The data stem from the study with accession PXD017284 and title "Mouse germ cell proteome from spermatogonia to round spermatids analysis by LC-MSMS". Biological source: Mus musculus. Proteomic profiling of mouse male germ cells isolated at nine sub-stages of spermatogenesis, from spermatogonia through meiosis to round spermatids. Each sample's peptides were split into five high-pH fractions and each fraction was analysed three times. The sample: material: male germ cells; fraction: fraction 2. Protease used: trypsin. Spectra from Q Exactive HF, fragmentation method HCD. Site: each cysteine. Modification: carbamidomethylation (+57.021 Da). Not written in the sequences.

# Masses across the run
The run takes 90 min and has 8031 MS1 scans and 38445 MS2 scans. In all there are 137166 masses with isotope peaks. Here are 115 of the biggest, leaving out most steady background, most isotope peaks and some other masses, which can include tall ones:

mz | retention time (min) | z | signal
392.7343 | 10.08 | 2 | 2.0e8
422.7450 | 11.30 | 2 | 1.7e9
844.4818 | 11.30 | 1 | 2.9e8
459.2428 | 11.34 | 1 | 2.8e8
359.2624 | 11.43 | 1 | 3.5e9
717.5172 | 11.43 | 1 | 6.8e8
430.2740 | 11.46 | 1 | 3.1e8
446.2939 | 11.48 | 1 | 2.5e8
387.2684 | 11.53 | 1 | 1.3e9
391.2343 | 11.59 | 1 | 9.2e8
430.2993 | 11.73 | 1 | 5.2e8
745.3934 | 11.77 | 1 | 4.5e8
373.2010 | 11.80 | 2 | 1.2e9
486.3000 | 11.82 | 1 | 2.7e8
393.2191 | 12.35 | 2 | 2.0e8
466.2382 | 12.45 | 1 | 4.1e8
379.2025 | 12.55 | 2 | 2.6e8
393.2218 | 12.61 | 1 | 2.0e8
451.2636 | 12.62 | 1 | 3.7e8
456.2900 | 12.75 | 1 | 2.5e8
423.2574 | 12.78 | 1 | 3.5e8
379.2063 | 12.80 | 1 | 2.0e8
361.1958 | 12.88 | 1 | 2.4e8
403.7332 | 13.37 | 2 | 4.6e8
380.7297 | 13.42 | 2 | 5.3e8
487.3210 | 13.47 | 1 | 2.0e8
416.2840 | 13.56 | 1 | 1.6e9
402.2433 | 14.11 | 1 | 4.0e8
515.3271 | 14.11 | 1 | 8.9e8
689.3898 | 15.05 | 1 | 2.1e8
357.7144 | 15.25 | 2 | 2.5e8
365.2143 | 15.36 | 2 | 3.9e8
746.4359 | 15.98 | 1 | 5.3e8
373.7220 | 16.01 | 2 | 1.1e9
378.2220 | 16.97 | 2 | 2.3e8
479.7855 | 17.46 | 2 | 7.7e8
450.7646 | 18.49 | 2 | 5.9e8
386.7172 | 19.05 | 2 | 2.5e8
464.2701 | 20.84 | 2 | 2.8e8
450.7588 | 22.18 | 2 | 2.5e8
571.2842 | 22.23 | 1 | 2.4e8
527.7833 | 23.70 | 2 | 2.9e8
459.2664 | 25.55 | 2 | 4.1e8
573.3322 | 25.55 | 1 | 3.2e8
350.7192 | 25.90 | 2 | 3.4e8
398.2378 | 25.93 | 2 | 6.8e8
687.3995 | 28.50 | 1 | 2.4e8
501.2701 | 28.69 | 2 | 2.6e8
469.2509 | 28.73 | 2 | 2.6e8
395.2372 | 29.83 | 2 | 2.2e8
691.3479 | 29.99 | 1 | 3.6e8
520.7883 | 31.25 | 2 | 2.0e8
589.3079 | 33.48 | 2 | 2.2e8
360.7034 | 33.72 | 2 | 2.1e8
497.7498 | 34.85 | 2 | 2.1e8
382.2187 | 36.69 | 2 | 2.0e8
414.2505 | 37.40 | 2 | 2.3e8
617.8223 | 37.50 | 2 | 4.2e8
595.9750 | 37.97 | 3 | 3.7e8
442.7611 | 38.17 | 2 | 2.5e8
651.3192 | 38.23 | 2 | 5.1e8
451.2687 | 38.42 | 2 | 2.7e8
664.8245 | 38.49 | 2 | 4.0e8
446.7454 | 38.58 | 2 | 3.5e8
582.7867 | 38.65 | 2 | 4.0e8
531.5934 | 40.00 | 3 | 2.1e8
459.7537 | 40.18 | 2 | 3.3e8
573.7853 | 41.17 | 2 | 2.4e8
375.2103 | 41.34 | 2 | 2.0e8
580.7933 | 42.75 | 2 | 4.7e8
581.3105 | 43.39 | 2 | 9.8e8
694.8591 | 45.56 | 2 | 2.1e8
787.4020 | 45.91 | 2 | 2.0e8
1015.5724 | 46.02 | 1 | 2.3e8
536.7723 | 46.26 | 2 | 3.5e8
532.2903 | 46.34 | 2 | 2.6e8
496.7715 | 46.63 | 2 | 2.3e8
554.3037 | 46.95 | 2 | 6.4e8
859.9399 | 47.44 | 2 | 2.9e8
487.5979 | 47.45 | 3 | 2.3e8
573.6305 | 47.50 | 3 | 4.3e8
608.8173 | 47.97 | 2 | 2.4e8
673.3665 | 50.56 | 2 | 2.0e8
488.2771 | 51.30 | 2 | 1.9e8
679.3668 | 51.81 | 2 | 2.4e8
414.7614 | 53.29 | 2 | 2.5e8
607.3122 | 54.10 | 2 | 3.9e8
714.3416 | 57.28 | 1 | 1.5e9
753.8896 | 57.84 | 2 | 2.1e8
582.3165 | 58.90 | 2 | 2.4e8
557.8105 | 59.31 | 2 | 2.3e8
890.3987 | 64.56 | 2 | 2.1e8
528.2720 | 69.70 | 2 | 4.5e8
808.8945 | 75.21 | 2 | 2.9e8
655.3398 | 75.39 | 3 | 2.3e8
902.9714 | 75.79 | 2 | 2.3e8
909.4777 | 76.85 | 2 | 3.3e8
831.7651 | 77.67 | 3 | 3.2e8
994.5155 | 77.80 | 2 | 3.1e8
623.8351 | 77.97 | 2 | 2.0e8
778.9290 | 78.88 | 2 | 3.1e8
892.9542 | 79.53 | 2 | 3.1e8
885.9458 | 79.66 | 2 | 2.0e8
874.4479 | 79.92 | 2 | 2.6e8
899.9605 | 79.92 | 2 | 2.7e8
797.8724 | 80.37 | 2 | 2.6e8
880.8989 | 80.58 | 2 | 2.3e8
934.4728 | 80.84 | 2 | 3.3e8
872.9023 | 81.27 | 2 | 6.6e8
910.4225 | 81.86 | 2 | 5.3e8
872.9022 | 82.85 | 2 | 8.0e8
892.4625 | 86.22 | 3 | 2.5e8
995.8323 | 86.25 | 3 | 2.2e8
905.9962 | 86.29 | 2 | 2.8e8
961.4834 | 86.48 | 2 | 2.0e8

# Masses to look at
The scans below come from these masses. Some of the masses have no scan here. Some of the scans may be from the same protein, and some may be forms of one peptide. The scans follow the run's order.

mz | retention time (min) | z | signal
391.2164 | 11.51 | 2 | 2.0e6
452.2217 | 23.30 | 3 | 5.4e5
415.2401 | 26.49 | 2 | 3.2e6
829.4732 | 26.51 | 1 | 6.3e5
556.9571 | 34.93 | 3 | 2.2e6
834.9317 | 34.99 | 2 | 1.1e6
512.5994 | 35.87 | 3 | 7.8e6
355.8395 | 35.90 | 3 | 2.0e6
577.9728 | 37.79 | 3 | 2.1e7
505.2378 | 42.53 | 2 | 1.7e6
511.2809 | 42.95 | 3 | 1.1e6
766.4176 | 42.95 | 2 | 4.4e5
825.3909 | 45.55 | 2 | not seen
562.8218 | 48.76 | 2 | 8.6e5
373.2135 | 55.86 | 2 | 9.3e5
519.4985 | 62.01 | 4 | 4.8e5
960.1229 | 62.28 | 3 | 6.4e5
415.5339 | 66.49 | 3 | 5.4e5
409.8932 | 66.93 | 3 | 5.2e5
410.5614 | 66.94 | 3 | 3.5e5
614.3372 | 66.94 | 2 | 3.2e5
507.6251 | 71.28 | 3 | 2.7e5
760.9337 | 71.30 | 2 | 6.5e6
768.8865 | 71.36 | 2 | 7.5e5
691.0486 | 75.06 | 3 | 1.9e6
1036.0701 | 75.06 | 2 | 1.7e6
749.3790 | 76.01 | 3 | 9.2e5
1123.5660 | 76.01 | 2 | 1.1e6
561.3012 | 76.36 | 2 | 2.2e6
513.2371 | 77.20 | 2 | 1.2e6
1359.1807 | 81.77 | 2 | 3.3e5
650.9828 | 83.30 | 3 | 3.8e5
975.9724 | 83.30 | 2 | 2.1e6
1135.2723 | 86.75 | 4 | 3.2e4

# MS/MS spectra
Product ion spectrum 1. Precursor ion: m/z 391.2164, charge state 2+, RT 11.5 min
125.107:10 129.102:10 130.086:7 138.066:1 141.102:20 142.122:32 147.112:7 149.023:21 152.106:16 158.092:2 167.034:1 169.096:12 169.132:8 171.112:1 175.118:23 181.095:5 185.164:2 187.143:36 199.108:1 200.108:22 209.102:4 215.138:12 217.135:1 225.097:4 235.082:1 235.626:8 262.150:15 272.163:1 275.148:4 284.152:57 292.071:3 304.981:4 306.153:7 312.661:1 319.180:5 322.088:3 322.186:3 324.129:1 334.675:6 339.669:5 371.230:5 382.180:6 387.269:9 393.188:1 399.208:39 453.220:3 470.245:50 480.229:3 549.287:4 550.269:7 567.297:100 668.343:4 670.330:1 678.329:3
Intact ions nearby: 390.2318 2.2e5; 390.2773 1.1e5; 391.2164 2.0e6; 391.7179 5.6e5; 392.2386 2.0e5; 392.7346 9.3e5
Explained peaks:
m/z 567.297: y5
m/z 284.152: y5^2+
m/z 470.245: y4
m/z 399.208: y3
m/z 187.143: a2
m/z 175.118: y1
m/z 141.102: internal-PA-28
m/z 262.150: y2
m/z 215.138: b2
m/z 169.096: internal-PA
m/z 235.626: y4^2+
m/z 550.269: y5-17
m/z 306.153: internal-PAH
m/z 382.180: y3-17
m/z 334.675: y6^2+
m/z 181.095: internal-TP-18
m/z 209.102: internal-AH
m/z 225.097: internal-HS
m/z 668.343: y6
m/z 549.287: y5-18
m/z 275.148: y5-18^2+
m/z 453.220: y4-17
m/z 158.092: y1-17
m/z 171.112: internal-TP-28
m/z 199.108: internal-TP
m/z 393.188: internal-PAHS
Assignment: LTPAHSR
Probability: 99%
Source protein: Formin-like protein 1 (Fmnl1, Q9JL26)

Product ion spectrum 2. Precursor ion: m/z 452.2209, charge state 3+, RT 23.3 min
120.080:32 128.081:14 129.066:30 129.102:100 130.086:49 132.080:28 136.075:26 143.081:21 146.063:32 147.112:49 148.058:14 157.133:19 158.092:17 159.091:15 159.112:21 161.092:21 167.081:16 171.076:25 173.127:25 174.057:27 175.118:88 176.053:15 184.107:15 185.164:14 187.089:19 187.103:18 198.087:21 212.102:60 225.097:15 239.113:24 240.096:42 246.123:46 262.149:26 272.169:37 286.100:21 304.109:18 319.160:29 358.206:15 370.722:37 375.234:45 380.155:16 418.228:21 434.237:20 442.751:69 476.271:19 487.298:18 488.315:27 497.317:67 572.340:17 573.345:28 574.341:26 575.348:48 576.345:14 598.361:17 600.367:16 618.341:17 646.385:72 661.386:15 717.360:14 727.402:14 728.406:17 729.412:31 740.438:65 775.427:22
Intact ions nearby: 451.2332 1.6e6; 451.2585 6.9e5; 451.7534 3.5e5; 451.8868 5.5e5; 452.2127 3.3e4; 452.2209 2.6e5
Explained peaks:
m/z 129.102: y1-18
m/z 130.086: y1-17
m/z 147.112: y1
m/z 246.123: a2
m/z 319.160: y3
m/z 418.228: y4
m/z 618.341: y6
m/z 159.091: imm. W
Assignment: SWHSTHSLVGDK with an M+1 precursor
Probability: 75%
Source protein: Threonine synthase-like 1 (Thnsl1, Q8BH55), if the peptide is right

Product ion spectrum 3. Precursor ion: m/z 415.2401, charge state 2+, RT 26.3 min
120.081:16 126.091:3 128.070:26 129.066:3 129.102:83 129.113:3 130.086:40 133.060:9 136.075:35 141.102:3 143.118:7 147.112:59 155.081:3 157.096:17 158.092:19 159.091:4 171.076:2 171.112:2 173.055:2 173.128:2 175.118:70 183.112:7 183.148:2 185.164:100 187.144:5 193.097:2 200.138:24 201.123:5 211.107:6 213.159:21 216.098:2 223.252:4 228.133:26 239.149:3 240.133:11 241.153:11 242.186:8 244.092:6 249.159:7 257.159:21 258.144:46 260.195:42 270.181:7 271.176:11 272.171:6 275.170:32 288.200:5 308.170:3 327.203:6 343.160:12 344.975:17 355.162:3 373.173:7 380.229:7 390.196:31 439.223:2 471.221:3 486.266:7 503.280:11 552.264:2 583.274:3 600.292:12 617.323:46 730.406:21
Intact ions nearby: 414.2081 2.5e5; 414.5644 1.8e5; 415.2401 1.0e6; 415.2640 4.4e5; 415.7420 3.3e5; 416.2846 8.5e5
Explained peaks:
m/z 185.164: a2
m/z 129.102: y1-18
m/z 147.112: y1
m/z 258.144: y2-17
m/z 617.323: y5
m/z 130.086: y1-17
m/z 275.170: y2
m/z 390.196: y3
m/z 228.133: internal-LN
m/z 200.138: internal-LN-28
m/z 257.159: y2-18
m/z 213.159: b2
m/z 730.406: y6
m/z 343.160: internal-NID
m/z 600.292: y5-17
m/z 503.280: y4
m/z 373.173: y3-17
m/z 244.092: internal-DQ
m/z 327.203: b3
m/z 471.221: internal-NIDQ
m/z 216.098: internal-DQ-28
Assignment: VLNIDQK
Probability: 99%
Source protein: Protein archease (Zbtb8os, Q505B7)

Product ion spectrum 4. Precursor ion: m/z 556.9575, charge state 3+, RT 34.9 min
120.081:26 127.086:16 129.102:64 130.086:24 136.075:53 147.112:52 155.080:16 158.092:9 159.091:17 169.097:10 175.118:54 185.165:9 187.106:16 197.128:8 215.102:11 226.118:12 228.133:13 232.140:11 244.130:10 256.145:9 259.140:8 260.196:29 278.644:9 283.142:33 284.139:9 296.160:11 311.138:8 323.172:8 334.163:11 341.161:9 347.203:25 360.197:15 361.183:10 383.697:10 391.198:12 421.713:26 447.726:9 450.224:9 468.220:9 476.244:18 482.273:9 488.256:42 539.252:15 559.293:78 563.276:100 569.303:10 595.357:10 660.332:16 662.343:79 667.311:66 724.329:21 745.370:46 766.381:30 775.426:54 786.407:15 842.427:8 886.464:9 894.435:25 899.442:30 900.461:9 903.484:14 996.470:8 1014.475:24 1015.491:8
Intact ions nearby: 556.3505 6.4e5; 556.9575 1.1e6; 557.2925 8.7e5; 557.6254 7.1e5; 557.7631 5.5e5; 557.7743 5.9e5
Explained peaks:
m/z 563.276: y5
m/z 662.343: y6
m/z 667.311: b7
m/z 175.118: y1
m/z 775.426: y7
m/z 766.381: b8
m/z 894.435: b9
m/z 347.203: y3
m/z 476.244: y4
m/z 539.252: b6
m/z 903.484: y8
m/z 226.118: b3-18
m/z 334.163: b7^2+
m/z 244.130: b3
m/z 383.697: b8^2+
m/z 886.464: y8-17
m/z 468.220: b5
m/z 158.092: y1-17
m/z 447.726: b9^2+
m/z 259.140: y2-17
Assignment: AATHSAQVQLVSEATR
Probability: 99%
Source protein: UPF0488 protein C8orf33 homolog (Q3U6N9)
Likely co-fragmented peptide: VDGPWAQQGR [z=2] - b2 215.102, y2 232.140, y3 360.197, y4 488.256, y5 559.293, y6 745.370, y7 842.427, y8 899.442, y9 1014.475

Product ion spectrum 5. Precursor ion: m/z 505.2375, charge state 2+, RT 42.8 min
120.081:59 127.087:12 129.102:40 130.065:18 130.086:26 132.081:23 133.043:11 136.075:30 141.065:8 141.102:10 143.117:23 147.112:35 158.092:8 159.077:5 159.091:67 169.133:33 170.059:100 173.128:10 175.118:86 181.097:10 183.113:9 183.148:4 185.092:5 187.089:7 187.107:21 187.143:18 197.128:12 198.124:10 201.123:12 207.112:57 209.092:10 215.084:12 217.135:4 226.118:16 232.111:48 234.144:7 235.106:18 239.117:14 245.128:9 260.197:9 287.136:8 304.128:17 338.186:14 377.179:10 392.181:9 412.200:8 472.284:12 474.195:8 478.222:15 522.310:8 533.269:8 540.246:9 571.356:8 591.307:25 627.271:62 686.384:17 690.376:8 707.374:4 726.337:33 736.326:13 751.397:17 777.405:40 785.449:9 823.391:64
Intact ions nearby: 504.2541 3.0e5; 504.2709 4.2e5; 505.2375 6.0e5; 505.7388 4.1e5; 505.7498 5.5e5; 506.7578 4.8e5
Explained peaks:
m/z 175.118: y1
m/z 159.091: imm. W
m/z 823.391: y7
m/z 627.271: y5
m/z 726.337: y6
m/z 136.075: imm. Y
m/z 377.179: y3
m/z 412.200: y7^2+
m/z 158.092: y1-17
Assignment: WPVSYSDR
Probability: 99%
Source protein: F-box only protein 30 (Fbxo30, Q8BJL1)

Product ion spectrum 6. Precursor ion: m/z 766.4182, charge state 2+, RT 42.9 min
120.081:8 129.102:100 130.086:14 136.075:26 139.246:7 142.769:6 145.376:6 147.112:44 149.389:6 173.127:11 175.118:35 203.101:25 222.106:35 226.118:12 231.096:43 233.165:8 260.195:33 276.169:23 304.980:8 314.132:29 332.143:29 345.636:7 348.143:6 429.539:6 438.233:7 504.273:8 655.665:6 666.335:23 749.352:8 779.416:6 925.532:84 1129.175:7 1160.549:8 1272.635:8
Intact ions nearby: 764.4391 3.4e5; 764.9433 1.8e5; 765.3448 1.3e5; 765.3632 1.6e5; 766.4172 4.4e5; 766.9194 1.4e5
Explained peaks:
m/z 129.102: y1-18
m/z 925.532: y8
m/z 147.112: y1
m/z 231.096: b2
m/z 260.195: y2
m/z 314.132: b3-18
m/z 332.143: b3
m/z 203.101: a2
m/z 276.169: internal-FK
m/z 130.086: y1-17
m/z 1272.635: b11
m/z 120.081: imm. F
m/z 438.233: internal-PPKD
Assignment: TETFKPPKDIDLK
Probability: 90%
Source protein: U3 small nucleolar RNA-associated protein 25 homolog (Utp25, Q8BTT6)

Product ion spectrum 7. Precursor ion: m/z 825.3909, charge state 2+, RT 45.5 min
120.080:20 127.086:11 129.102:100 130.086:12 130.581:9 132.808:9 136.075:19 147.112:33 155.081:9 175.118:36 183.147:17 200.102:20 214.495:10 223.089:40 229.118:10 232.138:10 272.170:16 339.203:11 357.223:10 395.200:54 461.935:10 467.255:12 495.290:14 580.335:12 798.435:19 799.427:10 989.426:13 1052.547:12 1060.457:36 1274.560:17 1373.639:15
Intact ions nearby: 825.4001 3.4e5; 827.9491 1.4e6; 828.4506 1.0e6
Explained peaks:
m/z 395.200: y3
m/z 1060.457: y9
m/z 175.118: y1
m/z 120.080: imm. F
m/z 136.075: imm. Y
m/z 1274.560: y11
m/z 1373.639: y12
m/z 989.426: y8
m/z 232.138: y2
m/z 357.223: b3-18
Assignment: KFVDVAQSTYDYGR with an M+1 precursor
Probability: 90%
Source protein: SEC14 domain and spectrin repeat-containing protein 1 (Sestd1, Q80UK0)

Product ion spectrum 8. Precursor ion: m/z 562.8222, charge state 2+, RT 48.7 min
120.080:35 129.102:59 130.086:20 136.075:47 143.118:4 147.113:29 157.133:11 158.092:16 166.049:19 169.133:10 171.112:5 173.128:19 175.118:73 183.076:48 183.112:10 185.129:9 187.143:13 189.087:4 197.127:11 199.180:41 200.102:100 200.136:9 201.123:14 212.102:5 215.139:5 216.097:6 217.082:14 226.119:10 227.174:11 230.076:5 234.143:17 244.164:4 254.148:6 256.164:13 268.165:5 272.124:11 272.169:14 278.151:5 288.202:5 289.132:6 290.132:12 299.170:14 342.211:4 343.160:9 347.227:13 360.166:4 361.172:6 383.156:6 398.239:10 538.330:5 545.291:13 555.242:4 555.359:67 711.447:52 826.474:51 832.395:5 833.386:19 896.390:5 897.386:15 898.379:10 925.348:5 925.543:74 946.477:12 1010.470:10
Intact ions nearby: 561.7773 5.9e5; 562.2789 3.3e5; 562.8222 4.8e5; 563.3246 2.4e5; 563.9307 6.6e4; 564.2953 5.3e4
Explained peaks:
m/z 200.102: b2
m/z 925.543: y9
m/z 175.118: y1
m/z 555.359: y5
m/z 711.447: y7
m/z 826.474: y8
m/z 183.076: b2-17
m/z 158.092: y1-17
m/z 299.170: b3
m/z 272.124: internal-VDG
m/z 197.127: internal-VP
m/z 157.133: internal-AL-28
m/z 169.133: internal-VP-28
m/z 185.129: internal-AL
m/z 343.160: internal-QVD
m/z 254.148: internal-GVP
m/z 171.112: internal-VA
m/z 538.330: y5-17
m/z 288.202: y2
m/z 268.165: internal-PVA
m/z 143.118: internal-VA-28
m/z 342.211: y3-17
Assignment: AQVDGVPVALR
Probability: 99%
Source protein: AP-5 complex subunit beta-1 (Ap5b1, Q3TAP4)

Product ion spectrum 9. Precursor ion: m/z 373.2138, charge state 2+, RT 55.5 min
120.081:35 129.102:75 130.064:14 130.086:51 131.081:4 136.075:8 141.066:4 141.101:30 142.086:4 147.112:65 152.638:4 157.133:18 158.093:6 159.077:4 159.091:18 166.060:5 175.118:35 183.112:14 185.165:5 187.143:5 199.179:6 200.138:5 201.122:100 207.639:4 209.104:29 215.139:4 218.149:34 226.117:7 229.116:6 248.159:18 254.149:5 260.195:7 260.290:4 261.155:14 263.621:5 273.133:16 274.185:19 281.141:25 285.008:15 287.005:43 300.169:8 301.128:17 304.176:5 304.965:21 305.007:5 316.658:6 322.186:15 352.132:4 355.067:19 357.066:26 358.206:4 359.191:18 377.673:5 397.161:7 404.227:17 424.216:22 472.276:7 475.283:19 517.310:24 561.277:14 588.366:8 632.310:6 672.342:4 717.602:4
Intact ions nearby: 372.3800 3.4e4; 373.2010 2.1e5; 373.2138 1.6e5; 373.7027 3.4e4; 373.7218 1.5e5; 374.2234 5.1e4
Explained peaks: nothing assigned
Assignment: not identified

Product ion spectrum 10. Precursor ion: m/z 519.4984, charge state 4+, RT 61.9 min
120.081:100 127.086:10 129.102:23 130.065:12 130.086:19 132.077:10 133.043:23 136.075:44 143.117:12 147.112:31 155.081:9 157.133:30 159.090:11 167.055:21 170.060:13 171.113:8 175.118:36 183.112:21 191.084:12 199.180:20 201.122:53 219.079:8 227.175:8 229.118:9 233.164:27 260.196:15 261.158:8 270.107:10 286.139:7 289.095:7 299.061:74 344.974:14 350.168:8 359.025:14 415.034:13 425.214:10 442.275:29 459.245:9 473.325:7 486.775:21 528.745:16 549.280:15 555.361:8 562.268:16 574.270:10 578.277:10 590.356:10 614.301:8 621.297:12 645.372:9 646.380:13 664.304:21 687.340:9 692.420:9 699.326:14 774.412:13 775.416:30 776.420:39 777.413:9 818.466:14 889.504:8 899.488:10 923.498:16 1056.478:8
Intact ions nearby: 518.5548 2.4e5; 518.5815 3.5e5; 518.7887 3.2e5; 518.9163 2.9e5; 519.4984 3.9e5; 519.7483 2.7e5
Explained peaks: nothing assigned
Assignment: unknown

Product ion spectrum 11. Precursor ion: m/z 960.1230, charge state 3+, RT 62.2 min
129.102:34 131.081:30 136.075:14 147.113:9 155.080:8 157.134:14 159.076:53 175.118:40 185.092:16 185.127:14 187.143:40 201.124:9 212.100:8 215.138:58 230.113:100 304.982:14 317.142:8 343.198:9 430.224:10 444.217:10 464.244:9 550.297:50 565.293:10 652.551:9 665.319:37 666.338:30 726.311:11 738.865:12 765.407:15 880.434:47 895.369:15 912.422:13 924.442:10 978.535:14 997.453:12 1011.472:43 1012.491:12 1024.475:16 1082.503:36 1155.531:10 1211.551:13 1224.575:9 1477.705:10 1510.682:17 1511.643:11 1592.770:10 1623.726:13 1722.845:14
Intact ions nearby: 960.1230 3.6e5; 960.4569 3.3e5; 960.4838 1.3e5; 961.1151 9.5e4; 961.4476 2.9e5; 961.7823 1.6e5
Explained peaks: nothing assigned
Assignment: no reliable match

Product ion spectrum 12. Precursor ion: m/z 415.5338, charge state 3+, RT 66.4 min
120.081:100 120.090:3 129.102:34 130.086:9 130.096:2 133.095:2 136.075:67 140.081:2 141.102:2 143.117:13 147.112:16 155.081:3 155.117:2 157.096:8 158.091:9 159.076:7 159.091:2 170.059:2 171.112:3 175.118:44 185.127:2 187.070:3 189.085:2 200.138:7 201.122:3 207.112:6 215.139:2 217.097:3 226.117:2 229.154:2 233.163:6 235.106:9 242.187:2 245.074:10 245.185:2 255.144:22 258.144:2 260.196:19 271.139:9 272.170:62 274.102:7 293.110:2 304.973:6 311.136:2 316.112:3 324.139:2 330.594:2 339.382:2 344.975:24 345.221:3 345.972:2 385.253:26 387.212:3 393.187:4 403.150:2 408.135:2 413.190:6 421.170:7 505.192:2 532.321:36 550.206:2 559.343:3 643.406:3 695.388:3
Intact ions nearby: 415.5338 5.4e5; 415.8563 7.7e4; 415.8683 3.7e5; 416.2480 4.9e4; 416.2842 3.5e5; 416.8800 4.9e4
Explained peaks:
m/z 120.081: imm. F
m/z 136.075: imm. Y
m/z 272.170: y2
m/z 175.118: y1
m/z 532.321: y4
m/z 385.253: y3
m/z 255.144: y2-17
m/z 245.074: internal-DE
m/z 158.091: y1-17
m/z 235.106: b2
m/z 274.102: internal-SAD
m/z 421.170: b4
m/z 159.076: internal-SA
m/z 207.112: a2
m/z 187.070: internal-AD
m/z 695.388: y5
m/z 217.097: b2-18
m/z 316.112: internal-ADE
m/z 293.110: internal-EY
m/z 408.135: internal-DEY
m/z 550.206: b5
m/z 311.136: internal-YF
Assignment: FSADEYFIPR
Probability: 99%
Source protein: Protein archease (Zbtb8os, Q505B7)

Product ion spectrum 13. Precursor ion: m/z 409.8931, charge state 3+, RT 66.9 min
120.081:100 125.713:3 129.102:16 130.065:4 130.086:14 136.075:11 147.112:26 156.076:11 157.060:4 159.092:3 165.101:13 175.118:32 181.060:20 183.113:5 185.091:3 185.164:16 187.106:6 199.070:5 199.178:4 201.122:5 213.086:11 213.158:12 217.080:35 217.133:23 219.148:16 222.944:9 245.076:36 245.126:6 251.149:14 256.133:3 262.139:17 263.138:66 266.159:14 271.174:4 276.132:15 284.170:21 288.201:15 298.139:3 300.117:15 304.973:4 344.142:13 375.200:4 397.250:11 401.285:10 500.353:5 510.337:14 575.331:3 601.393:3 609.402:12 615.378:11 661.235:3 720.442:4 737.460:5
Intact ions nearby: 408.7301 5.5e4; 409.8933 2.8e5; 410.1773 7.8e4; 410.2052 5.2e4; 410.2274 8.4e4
Explained peaks:
m/z 120.081: imm. F
m/z 245.076: b2
m/z 217.080: a2
m/z 147.112: y1
m/z 284.170: y2
m/z 129.102: y1-18
m/z 510.337: y4
m/z 130.086: y1-17
m/z 266.159: y2-18
m/z 344.142: b3
m/z 609.402: y5
m/z 397.250: y3
m/z 737.460: y6
m/z 720.442: y6-17
m/z 375.200: internal-VFQ
Assignment: DEVFQVLLHK
Probability: 99%
Source protein: Ligand of Numb protein X 2 (Lnx2, Q91XL2)

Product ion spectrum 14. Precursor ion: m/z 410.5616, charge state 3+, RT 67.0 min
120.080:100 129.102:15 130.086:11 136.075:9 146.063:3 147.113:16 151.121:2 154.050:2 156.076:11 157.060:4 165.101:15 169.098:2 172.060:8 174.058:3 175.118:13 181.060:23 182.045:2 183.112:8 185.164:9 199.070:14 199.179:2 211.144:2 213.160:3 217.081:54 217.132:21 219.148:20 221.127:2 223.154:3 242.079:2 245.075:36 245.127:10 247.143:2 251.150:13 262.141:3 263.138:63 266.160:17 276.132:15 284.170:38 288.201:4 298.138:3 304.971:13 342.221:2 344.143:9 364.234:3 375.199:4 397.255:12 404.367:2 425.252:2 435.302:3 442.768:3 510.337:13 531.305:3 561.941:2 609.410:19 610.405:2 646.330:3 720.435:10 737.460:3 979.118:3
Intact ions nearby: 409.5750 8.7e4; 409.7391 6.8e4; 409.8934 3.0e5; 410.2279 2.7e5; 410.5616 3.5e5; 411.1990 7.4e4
Explained peaks:
m/z 120.080: imm. F
m/z 217.081: a2
m/z 284.170: y2
m/z 245.075: b2
m/z 219.148: internal-VF-28
m/z 609.410: y5
m/z 266.160: y2-18
m/z 147.113: y1
m/z 129.102: y1-18
m/z 276.132: internal-FQ
m/z 510.337: y4
m/z 251.150: internal-LH
m/z 397.255: y3
m/z 130.086: y1-17
m/z 720.435: y6-17
m/z 185.164: internal-VL-28
m/z 344.143: b3
m/z 375.199: internal-VFQ
m/z 213.160: internal-VL
m/z 223.154: internal-LH-28
m/z 364.234: internal-LLH
m/z 737.460: y6
m/z 442.768: y7^2+
m/z 247.143: internal-VF
Assignment: DEVFQVLLHK with an M+2 precursor
Probability: 99%
Source protein: Ligand of Numb protein X 2 (Lnx2, Q91XL2)

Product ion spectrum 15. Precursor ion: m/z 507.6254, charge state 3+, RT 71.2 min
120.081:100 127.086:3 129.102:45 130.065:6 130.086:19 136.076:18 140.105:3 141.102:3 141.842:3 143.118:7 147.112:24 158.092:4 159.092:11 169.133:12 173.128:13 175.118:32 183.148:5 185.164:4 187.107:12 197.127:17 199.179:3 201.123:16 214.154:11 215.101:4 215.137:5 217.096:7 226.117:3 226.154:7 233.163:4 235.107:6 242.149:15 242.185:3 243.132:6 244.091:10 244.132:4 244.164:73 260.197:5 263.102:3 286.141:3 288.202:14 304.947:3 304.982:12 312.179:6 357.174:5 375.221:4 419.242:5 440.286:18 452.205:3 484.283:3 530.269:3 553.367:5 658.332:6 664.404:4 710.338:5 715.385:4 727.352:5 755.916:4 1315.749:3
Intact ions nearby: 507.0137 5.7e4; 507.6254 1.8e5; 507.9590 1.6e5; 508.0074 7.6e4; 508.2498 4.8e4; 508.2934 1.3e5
Explained peaks:
m/z 244.164: y2
m/z 129.102: y1-18
m/z 147.112: y1
m/z 130.086: y1-17
m/z 440.286: y4
m/z 242.149: b2
m/z 214.154: a2
m/z 226.154: y2-18
m/z 553.367: y5
m/z 727.352: b6
m/z 710.338: b6-17
m/z 357.174: internal-LEN
m/z 664.404: y6-17
Assignment: QILENELQIPVPK
Probability: 99%
Source protein: FAS-associated factor 1 (Faf1, P54731)

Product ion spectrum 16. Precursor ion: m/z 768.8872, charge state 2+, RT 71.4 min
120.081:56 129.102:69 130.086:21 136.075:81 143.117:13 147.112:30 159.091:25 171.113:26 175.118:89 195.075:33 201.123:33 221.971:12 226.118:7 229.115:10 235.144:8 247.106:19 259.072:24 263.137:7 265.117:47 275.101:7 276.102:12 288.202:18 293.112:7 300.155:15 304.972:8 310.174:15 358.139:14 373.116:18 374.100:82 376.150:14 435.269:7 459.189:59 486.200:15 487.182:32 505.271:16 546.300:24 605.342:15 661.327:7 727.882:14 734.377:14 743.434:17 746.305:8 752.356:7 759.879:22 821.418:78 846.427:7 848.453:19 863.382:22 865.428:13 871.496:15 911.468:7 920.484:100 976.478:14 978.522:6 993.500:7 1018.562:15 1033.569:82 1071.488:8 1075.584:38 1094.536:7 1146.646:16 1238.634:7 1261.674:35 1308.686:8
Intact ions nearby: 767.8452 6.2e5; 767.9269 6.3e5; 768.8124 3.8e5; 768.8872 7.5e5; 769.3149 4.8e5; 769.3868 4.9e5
Explained peaks:
m/z 920.484: y8
m/z 175.118: y1
m/z 374.100: b3-17
m/z 1033.569: y9
m/z 821.418: y7
m/z 1261.674: y11
m/z 487.182: b4-17
m/z 259.072: b2-17
m/z 759.879: precursor-18^2+
m/z 373.116: b3-18
m/z 288.202: y2
m/z 1146.646: y10
m/z 605.342: y5
m/z 486.200: b4-18
m/z 734.377: y6
m/z 376.150: internal-M(+15.99)DI
m/z 276.102: b2
Assignment: QM(+15.99)DIIVSEVSMIR
Probability: 99%
Source protein: DNA-directed RNA polymerase II subunit RPB2 (Polr2b, Q8CFI7)

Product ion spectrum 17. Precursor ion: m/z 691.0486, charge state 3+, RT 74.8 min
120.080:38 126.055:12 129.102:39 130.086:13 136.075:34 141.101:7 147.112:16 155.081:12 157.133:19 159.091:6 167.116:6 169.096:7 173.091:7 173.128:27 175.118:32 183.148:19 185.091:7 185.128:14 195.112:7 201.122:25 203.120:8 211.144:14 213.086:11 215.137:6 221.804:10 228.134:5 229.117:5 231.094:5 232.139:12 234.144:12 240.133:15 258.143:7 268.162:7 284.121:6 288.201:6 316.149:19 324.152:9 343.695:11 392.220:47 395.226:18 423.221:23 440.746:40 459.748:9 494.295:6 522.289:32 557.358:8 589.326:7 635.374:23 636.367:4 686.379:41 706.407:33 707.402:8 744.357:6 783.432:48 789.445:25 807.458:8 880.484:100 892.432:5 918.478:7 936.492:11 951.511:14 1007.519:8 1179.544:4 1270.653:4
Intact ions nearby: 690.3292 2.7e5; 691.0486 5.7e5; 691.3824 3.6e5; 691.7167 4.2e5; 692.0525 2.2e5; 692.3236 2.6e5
Explained peaks:
m/z 880.484: y8
m/z 783.432: y7
m/z 392.220: y7^2+
m/z 686.379: y6
m/z 440.746: y8^2+
m/z 706.407: b7
m/z 175.118: y1
m/z 522.289: internal-PPEVV
m/z 635.374: internal-PPEVVI
m/z 423.221: internal-PPEV
m/z 157.133: a2
m/z 395.226: internal-PPSL
m/z 185.128: b2
m/z 343.695: y6^2+
m/z 324.152: internal-PPE
m/z 195.112: y3^2+
m/z 589.326: y5
m/z 167.116: b2-18
m/z 494.295: internal-PPSLV
Assignment: LAPPEVVIATEAPPPSLVDR
Probability: 90%
Source protein: Protein Abitram (Abitram, Q80ZQ9)

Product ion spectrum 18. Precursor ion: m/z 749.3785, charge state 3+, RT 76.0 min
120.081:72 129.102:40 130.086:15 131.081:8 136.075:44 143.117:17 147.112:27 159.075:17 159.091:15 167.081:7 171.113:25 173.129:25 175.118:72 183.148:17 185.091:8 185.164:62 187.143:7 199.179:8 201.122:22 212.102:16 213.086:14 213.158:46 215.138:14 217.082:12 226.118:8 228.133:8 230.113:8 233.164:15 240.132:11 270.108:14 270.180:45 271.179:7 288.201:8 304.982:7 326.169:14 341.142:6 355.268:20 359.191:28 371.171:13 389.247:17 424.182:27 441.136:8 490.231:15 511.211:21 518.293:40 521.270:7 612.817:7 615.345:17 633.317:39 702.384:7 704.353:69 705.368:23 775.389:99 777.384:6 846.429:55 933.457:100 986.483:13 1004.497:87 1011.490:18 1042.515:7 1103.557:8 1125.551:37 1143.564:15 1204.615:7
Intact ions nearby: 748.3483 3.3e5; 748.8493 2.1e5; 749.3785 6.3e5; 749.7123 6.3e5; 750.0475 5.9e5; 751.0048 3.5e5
Explained peaks:
m/z 933.457: y9
m/z 775.389: y7
m/z 1004.497: y10
m/z 175.118: y1
m/z 704.353: y6
m/z 185.164: a2
m/z 846.429: y8
m/z 213.158: b2
m/z 270.180: b3
m/z 518.293: y4
m/z 633.317: y5
m/z 1125.551: b12-18
m/z 359.191: internal-TVAS
m/z 173.129: internal-TV-28
m/z 171.113: internal-LG
m/z 201.122: internal-TV
m/z 389.247: y3
m/z 143.117: internal-LG-28
m/z 159.075: internal-AS
m/z 615.345: b6
m/z 212.102: internal-GAT-18
m/z 1143.564: b12
m/z 215.138: internal-LT
m/z 213.086: internal-PD
m/z 270.108: internal-PDG
m/z 986.483: y10-18
m/z 288.201: y2
m/z 1103.557: y11
m/z 230.113: internal-GAT
m/z 131.081: internal-AS-28
m/z 185.091: internal-SP
m/z 271.179: y2-17
m/z 702.384: b7
m/z 187.143: internal-LT-28
m/z 1204.615: y12
m/z 1042.515: b11
m/z 167.081: internal-SP-18
m/z 341.142: internal-PDGA
Assignment: VLGLTMSPDGATVASAAADETLR
Probability: 99%
Source protein: Cell division cycle protein 20 homolog (Cdc20, Q9JJ66)

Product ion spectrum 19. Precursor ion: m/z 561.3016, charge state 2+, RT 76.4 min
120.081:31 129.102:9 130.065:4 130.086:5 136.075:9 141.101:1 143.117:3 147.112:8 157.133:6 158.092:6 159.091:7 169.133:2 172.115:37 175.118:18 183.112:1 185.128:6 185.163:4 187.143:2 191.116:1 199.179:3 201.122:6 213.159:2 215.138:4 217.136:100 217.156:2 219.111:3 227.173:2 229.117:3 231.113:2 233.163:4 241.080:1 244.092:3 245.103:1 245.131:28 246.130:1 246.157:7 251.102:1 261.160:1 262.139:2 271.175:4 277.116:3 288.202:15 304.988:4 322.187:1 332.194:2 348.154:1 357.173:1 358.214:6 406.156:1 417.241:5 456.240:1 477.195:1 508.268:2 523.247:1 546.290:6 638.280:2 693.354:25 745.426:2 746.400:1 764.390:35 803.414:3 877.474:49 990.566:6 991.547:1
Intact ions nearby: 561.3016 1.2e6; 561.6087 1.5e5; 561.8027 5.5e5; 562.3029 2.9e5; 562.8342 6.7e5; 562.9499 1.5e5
Explained peaks:
m/z 217.136: a2
m/z 877.474: y7
m/z 764.390: y6
m/z 120.081: imm. F
m/z 245.131: b2
m/z 693.354: y5
m/z 175.118: y1
m/z 288.202: y2
m/z 185.128: internal-LA
m/z 157.133: internal-LA-28
m/z 546.290: y4
m/z 990.566: y8
m/z 358.214: b3
m/z 158.092: y1-17
m/z 417.241: y3
m/z 271.175: y2-17
m/z 277.116: internal-FE
m/z 199.179: internal-IL-28
m/z 219.111: internal-AF
m/z 227.173: internal-IL
m/z 332.194: internal-LAF
m/z 191.116: internal-AF-28
m/z 348.154: internal-AFE
m/z 406.156: internal-FEE
m/z 477.195: internal-AFEE
Assignment: MILAFEELR
Probability: 99%
Source protein: Synaptonemal complex protein 1 (Sycp1, Q62209)

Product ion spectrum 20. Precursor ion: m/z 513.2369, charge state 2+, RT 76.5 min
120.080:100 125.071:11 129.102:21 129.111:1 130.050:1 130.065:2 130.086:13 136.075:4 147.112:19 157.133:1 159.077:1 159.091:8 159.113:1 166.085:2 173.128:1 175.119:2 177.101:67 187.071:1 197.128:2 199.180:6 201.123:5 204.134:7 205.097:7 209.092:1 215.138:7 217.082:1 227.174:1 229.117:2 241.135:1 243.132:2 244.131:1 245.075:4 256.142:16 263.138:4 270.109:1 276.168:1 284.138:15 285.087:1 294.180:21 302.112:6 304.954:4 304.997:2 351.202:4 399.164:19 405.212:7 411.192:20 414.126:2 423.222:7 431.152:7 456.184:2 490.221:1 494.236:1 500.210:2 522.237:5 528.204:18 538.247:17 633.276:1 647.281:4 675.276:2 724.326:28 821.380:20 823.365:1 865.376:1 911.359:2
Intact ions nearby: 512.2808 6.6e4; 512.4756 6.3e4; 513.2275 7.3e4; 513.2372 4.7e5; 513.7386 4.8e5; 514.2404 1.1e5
Explained peaks:
m/z 120.080: imm. F
m/z 177.101: a2
m/z 724.326: y5
m/z 129.102: y1-18
m/z 294.180: y2
m/z 821.380: y6
m/z 411.192: y6^2+
m/z 399.164: internal-PWD
m/z 147.112: y1
m/z 528.204: internal-PWDE
m/z 538.247: y4
m/z 284.138: b3-18
m/z 130.086: y1-17
m/z 159.091: imm. W
m/z 423.222: y3
m/z 431.152: internal-WDE
m/z 205.097: b2
m/z 405.212: y3-18
m/z 302.112: internal-WD
m/z 245.075: internal-DE
m/z 675.276: internal-PWDEF
m/z 276.168: y2-18
m/z 217.082: internal-DE-28
Assignment: GFPWDEFK
Probability: 99%
Source protein: FAS-associated factor 1 (Faf1, P54731)

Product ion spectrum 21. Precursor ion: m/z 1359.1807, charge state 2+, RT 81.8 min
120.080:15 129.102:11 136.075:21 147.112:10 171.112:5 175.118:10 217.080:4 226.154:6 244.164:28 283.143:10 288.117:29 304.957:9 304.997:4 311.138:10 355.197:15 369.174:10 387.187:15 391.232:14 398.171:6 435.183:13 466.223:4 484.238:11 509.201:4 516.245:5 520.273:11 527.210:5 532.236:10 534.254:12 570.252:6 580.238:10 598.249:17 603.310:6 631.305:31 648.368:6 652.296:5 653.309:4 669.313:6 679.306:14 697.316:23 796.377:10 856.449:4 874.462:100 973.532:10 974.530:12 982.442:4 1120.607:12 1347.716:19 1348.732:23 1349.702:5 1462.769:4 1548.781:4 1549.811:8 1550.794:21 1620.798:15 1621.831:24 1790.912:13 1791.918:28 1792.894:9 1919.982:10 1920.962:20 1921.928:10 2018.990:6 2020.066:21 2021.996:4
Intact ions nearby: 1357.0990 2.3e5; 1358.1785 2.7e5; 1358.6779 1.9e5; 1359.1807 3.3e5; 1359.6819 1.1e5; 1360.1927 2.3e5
Explained peaks:
m/z 874.462: y7
m/z 631.305: internal-PEKEF
m/z 288.117: internal-SEA
m/z 244.164: y2
m/z 1791.918: y17 M+1
m/z 697.316: b6
m/z 136.075: imm. Y
m/z 1347.716: y12
m/z 598.249: b5
m/z 355.197: internal-PEK
m/z 387.187: internal-EKE
m/z 120.080: imm. F
m/z 1620.798: y15
m/z 391.232: y3
m/z 679.306: b6-18
m/z 435.183: internal-FSEA
m/z 1790.912: y17
m/z 534.254: internal-EKEF
m/z 974.530: y8 M+1
m/z 1120.607: y9
m/z 129.102: y1-18
m/z 520.273: y4
m/z 484.238: internal-PEKE
m/z 283.143: a2
m/z 369.174: internal-EKE-18
m/z 580.238: b5-18
m/z 973.532: y8
m/z 796.377: b7
m/z 147.112: y1
m/z 311.138: b2
m/z 1919.982: y18
m/z 570.252: a5
m/z 648.368: y5
m/z 398.171: b3
m/z 226.154: y2-18
m/z 527.210: b4
m/z 171.112: internal-AV
m/z 856.449: y7-18
m/z 509.201: b4-18
m/z 217.080: internal-SE
m/z 1462.769: y13
m/z 982.442: b9
Assignment: YFSEAVVEGLASDGGLFVPEKEFPK with an M+2 precursor
Probability: 99%
Source protein: Threonine synthase-like 1 (Thnsl1, Q8BH55)

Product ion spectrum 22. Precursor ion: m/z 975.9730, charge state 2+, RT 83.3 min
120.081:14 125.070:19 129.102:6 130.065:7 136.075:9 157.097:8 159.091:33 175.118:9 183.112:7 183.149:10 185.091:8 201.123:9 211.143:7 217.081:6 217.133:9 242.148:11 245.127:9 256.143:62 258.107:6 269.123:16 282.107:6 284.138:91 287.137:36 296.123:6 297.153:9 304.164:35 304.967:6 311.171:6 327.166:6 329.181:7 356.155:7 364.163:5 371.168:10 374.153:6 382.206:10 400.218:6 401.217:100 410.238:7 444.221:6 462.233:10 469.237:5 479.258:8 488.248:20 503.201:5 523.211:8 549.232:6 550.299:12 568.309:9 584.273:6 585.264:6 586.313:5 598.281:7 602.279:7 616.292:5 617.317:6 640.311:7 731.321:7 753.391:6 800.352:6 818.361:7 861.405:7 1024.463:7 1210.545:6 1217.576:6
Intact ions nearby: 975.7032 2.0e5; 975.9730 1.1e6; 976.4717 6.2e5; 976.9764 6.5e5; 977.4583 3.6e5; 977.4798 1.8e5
Explained peaks:
m/z 401.217: y3
m/z 304.164: y2
m/z 159.091: imm. W
m/z 488.248: y4
m/z 120.081: imm. F
m/z 242.148: b3
m/z 371.168: internal-SPW
m/z 382.206: b5-18
m/z 568.309: b7-18
m/z 329.181: b4
m/z 400.218: b5
m/z 1217.576: b13-18
m/z 311.171: b4-18
m/z 585.264: y5-18
m/z 586.313: b7
m/z 469.237: b6-18
Assignment: GALSASVFSEGQTLDSPWV
Probability: 90%
Source protein: Methylthioribose-1-phosphate isomerase (Mri1, Q9CQT1)

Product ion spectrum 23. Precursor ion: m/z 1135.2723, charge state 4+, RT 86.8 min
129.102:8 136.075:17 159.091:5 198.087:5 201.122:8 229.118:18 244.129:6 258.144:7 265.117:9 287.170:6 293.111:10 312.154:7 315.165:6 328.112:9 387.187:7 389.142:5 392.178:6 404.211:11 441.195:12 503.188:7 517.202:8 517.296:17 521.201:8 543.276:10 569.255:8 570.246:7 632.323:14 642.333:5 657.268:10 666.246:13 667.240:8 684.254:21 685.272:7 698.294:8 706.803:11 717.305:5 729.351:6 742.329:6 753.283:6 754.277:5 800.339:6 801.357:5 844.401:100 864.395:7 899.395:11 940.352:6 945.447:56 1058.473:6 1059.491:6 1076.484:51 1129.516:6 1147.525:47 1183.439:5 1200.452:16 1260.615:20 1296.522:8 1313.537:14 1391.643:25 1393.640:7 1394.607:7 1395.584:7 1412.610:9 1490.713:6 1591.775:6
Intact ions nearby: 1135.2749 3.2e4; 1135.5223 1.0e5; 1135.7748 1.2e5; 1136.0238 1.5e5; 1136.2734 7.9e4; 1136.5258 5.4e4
Explained peaks:
m/z 844.401: y7
m/z 945.447: y8
m/z 1076.484: y9
m/z 1147.525: y10
m/z 1391.643: y12
m/z 684.254: b5
m/z 1260.615: y11
m/z 229.118: internal-DL
m/z 136.075: imm. Y
m/z 517.296: y4
m/z 1200.452: b9
m/z 1313.537: b10
m/z 632.323: y5
m/z 666.246: b5-18
m/z 441.195: internal-PDDL
m/z 404.211: y3
m/z 293.111: b2
m/z 265.117: a2
m/z 328.112: internal-PDD
m/z 1412.610: b11
m/z 129.102: y1-18
m/z 1296.522: b10-17
m/z 667.240: b5-17
m/z 569.255: internal-PDDLQ
m/z 698.294: internal-PDDLQE
m/z 517.202: internal-SWQD
m/z 521.201: b4
m/z 201.122: internal-TV
m/z 503.188: b4-18
m/z 258.144: y2-18
m/z 387.187: y3-17
m/z 1395.584: b11-17
m/z 1394.607: b11-18
m/z 244.129: internal-SGV
m/z 753.283: b6-18
m/z 392.178: internal-VEY
m/z 1490.713: y13
m/z 940.352: b7-17
m/z 1591.775: y14
m/z 1058.473: y9-18
m/z 315.165: internal-VASG
m/z 1129.516: y10-18
m/z 1183.439: b9-17
m/z 389.142: b3-18
m/z 159.091: imm. W
Assignment: EYNNYSWQDLVASGVVEYIDTLEEETVMLAMTPDDLQEK
Probability: 90%
Source protein: DNA-directed RNA polymerase II subunit RPB2 (Polr2b, Q8CFI7)

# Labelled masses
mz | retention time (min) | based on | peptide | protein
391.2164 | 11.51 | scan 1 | LTPAHSR | Fmnl1
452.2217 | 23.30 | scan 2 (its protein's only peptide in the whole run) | SWHSTHSLVGDK with an M+1 precursor (uncertain) | Thnsl1, if the peptide is right (rests on one peptide)
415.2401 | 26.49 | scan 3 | VLNIDQK | Zbtb8os
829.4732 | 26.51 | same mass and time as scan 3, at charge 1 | VLNIDQK | Zbtb8os
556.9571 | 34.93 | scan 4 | AATHSAQVQLVSEATR | UPF0488 protein C8orf33 homolog (Q3U6N9)
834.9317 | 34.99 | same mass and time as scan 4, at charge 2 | AATHSAQVQLVSEATR | UPF0488 protein C8orf33 homolog (Q3U6N9)
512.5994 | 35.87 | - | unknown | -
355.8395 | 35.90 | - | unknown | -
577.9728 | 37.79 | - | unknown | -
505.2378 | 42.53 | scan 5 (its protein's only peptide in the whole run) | WPVSYSDR | Fbxo30 (rests on one peptide)
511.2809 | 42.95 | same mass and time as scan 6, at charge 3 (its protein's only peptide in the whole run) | TETFKPPKDIDLK | Utp25 (rests on one peptide)
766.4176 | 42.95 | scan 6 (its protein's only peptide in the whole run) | TETFKPPKDIDLK | Utp25 (rests on one peptide)
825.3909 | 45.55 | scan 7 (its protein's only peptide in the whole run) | KFVDVAQSTYDYGR with an M+1 precursor | Sestd1 (rests on one peptide)
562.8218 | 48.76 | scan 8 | AQVDGVPVALR | Ap5b1
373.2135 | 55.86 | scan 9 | unknown | -
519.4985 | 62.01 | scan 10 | unknown | -
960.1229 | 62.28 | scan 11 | unknown | -
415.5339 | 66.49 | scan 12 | FSADEYFIPR | Zbtb8os
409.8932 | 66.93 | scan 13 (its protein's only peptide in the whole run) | DEVFQVLLHK | Lnx2 (rests on one peptide)
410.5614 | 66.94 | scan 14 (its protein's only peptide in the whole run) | DEVFQVLLHK with an M+2 precursor | Lnx2 (rests on one peptide)
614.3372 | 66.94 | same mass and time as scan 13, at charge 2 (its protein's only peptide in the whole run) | DEVFQVLLHK | Lnx2 (rests on one peptide)
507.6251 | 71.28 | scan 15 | QILENELQIPVPK | Faf1
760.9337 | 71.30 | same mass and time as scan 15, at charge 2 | QILENELQIPVPK | Faf1
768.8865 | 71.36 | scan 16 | QM(+15.99)DIIVSEVSMIR | Polr2b
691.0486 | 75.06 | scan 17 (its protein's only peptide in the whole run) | LAPPEVVIATEAPPPSLVDR | Abitram (rests on one peptide)
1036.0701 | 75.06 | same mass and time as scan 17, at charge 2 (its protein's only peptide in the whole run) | LAPPEVVIATEAPPPSLVDR | Abitram (rests on one peptide)
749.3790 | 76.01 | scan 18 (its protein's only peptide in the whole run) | VLGLTMSPDGATVASAAADETLR | Cdc20 (rests on one peptide)
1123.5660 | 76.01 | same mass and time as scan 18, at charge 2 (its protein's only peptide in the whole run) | VLGLTMSPDGATVASAAADETLR | Cdc20 (rests on one peptide)
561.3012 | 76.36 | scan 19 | MILAFEELR | Sycp1
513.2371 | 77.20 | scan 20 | GFPWDEFK | Faf1
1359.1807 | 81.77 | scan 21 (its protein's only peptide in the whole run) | YFSEAVVEGLASDGGLFVPEKEFPK with an M+2 precursor | Thnsl1 (rests on one peptide)
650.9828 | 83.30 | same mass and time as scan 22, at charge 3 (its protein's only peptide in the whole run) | GALSASVFSEGQTLDSPWV | Mri1 (rests on one peptide)
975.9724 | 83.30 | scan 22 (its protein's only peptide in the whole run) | GALSASVFSEGQTLDSPWV | Mri1 (rests on one peptide)
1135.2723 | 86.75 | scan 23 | EYNNYSWQDLVASGVVEYIDTLEEETVMLAMTPDDLQEK | Polr2b

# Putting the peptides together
- Scans 3 and 12: 2 peptides of Protein archease (Zbtb8os, Q505B7). These scans cover residues 100-109 and 113-119 of its 168 residues.
- Scans 15 and 20: 2 peptides of FAS-associated factor 1 (Faf1, P54731). These scans cover residues 126-138 and 606-613 of its 649 residues.
- Scans 16 and 23: 2 peptides of DNA-directed RNA polymerase II subunit RPB2 (Polr2b, Q8CFI7). These scans cover residues 593-605 and 647-685 of its 1174 residues.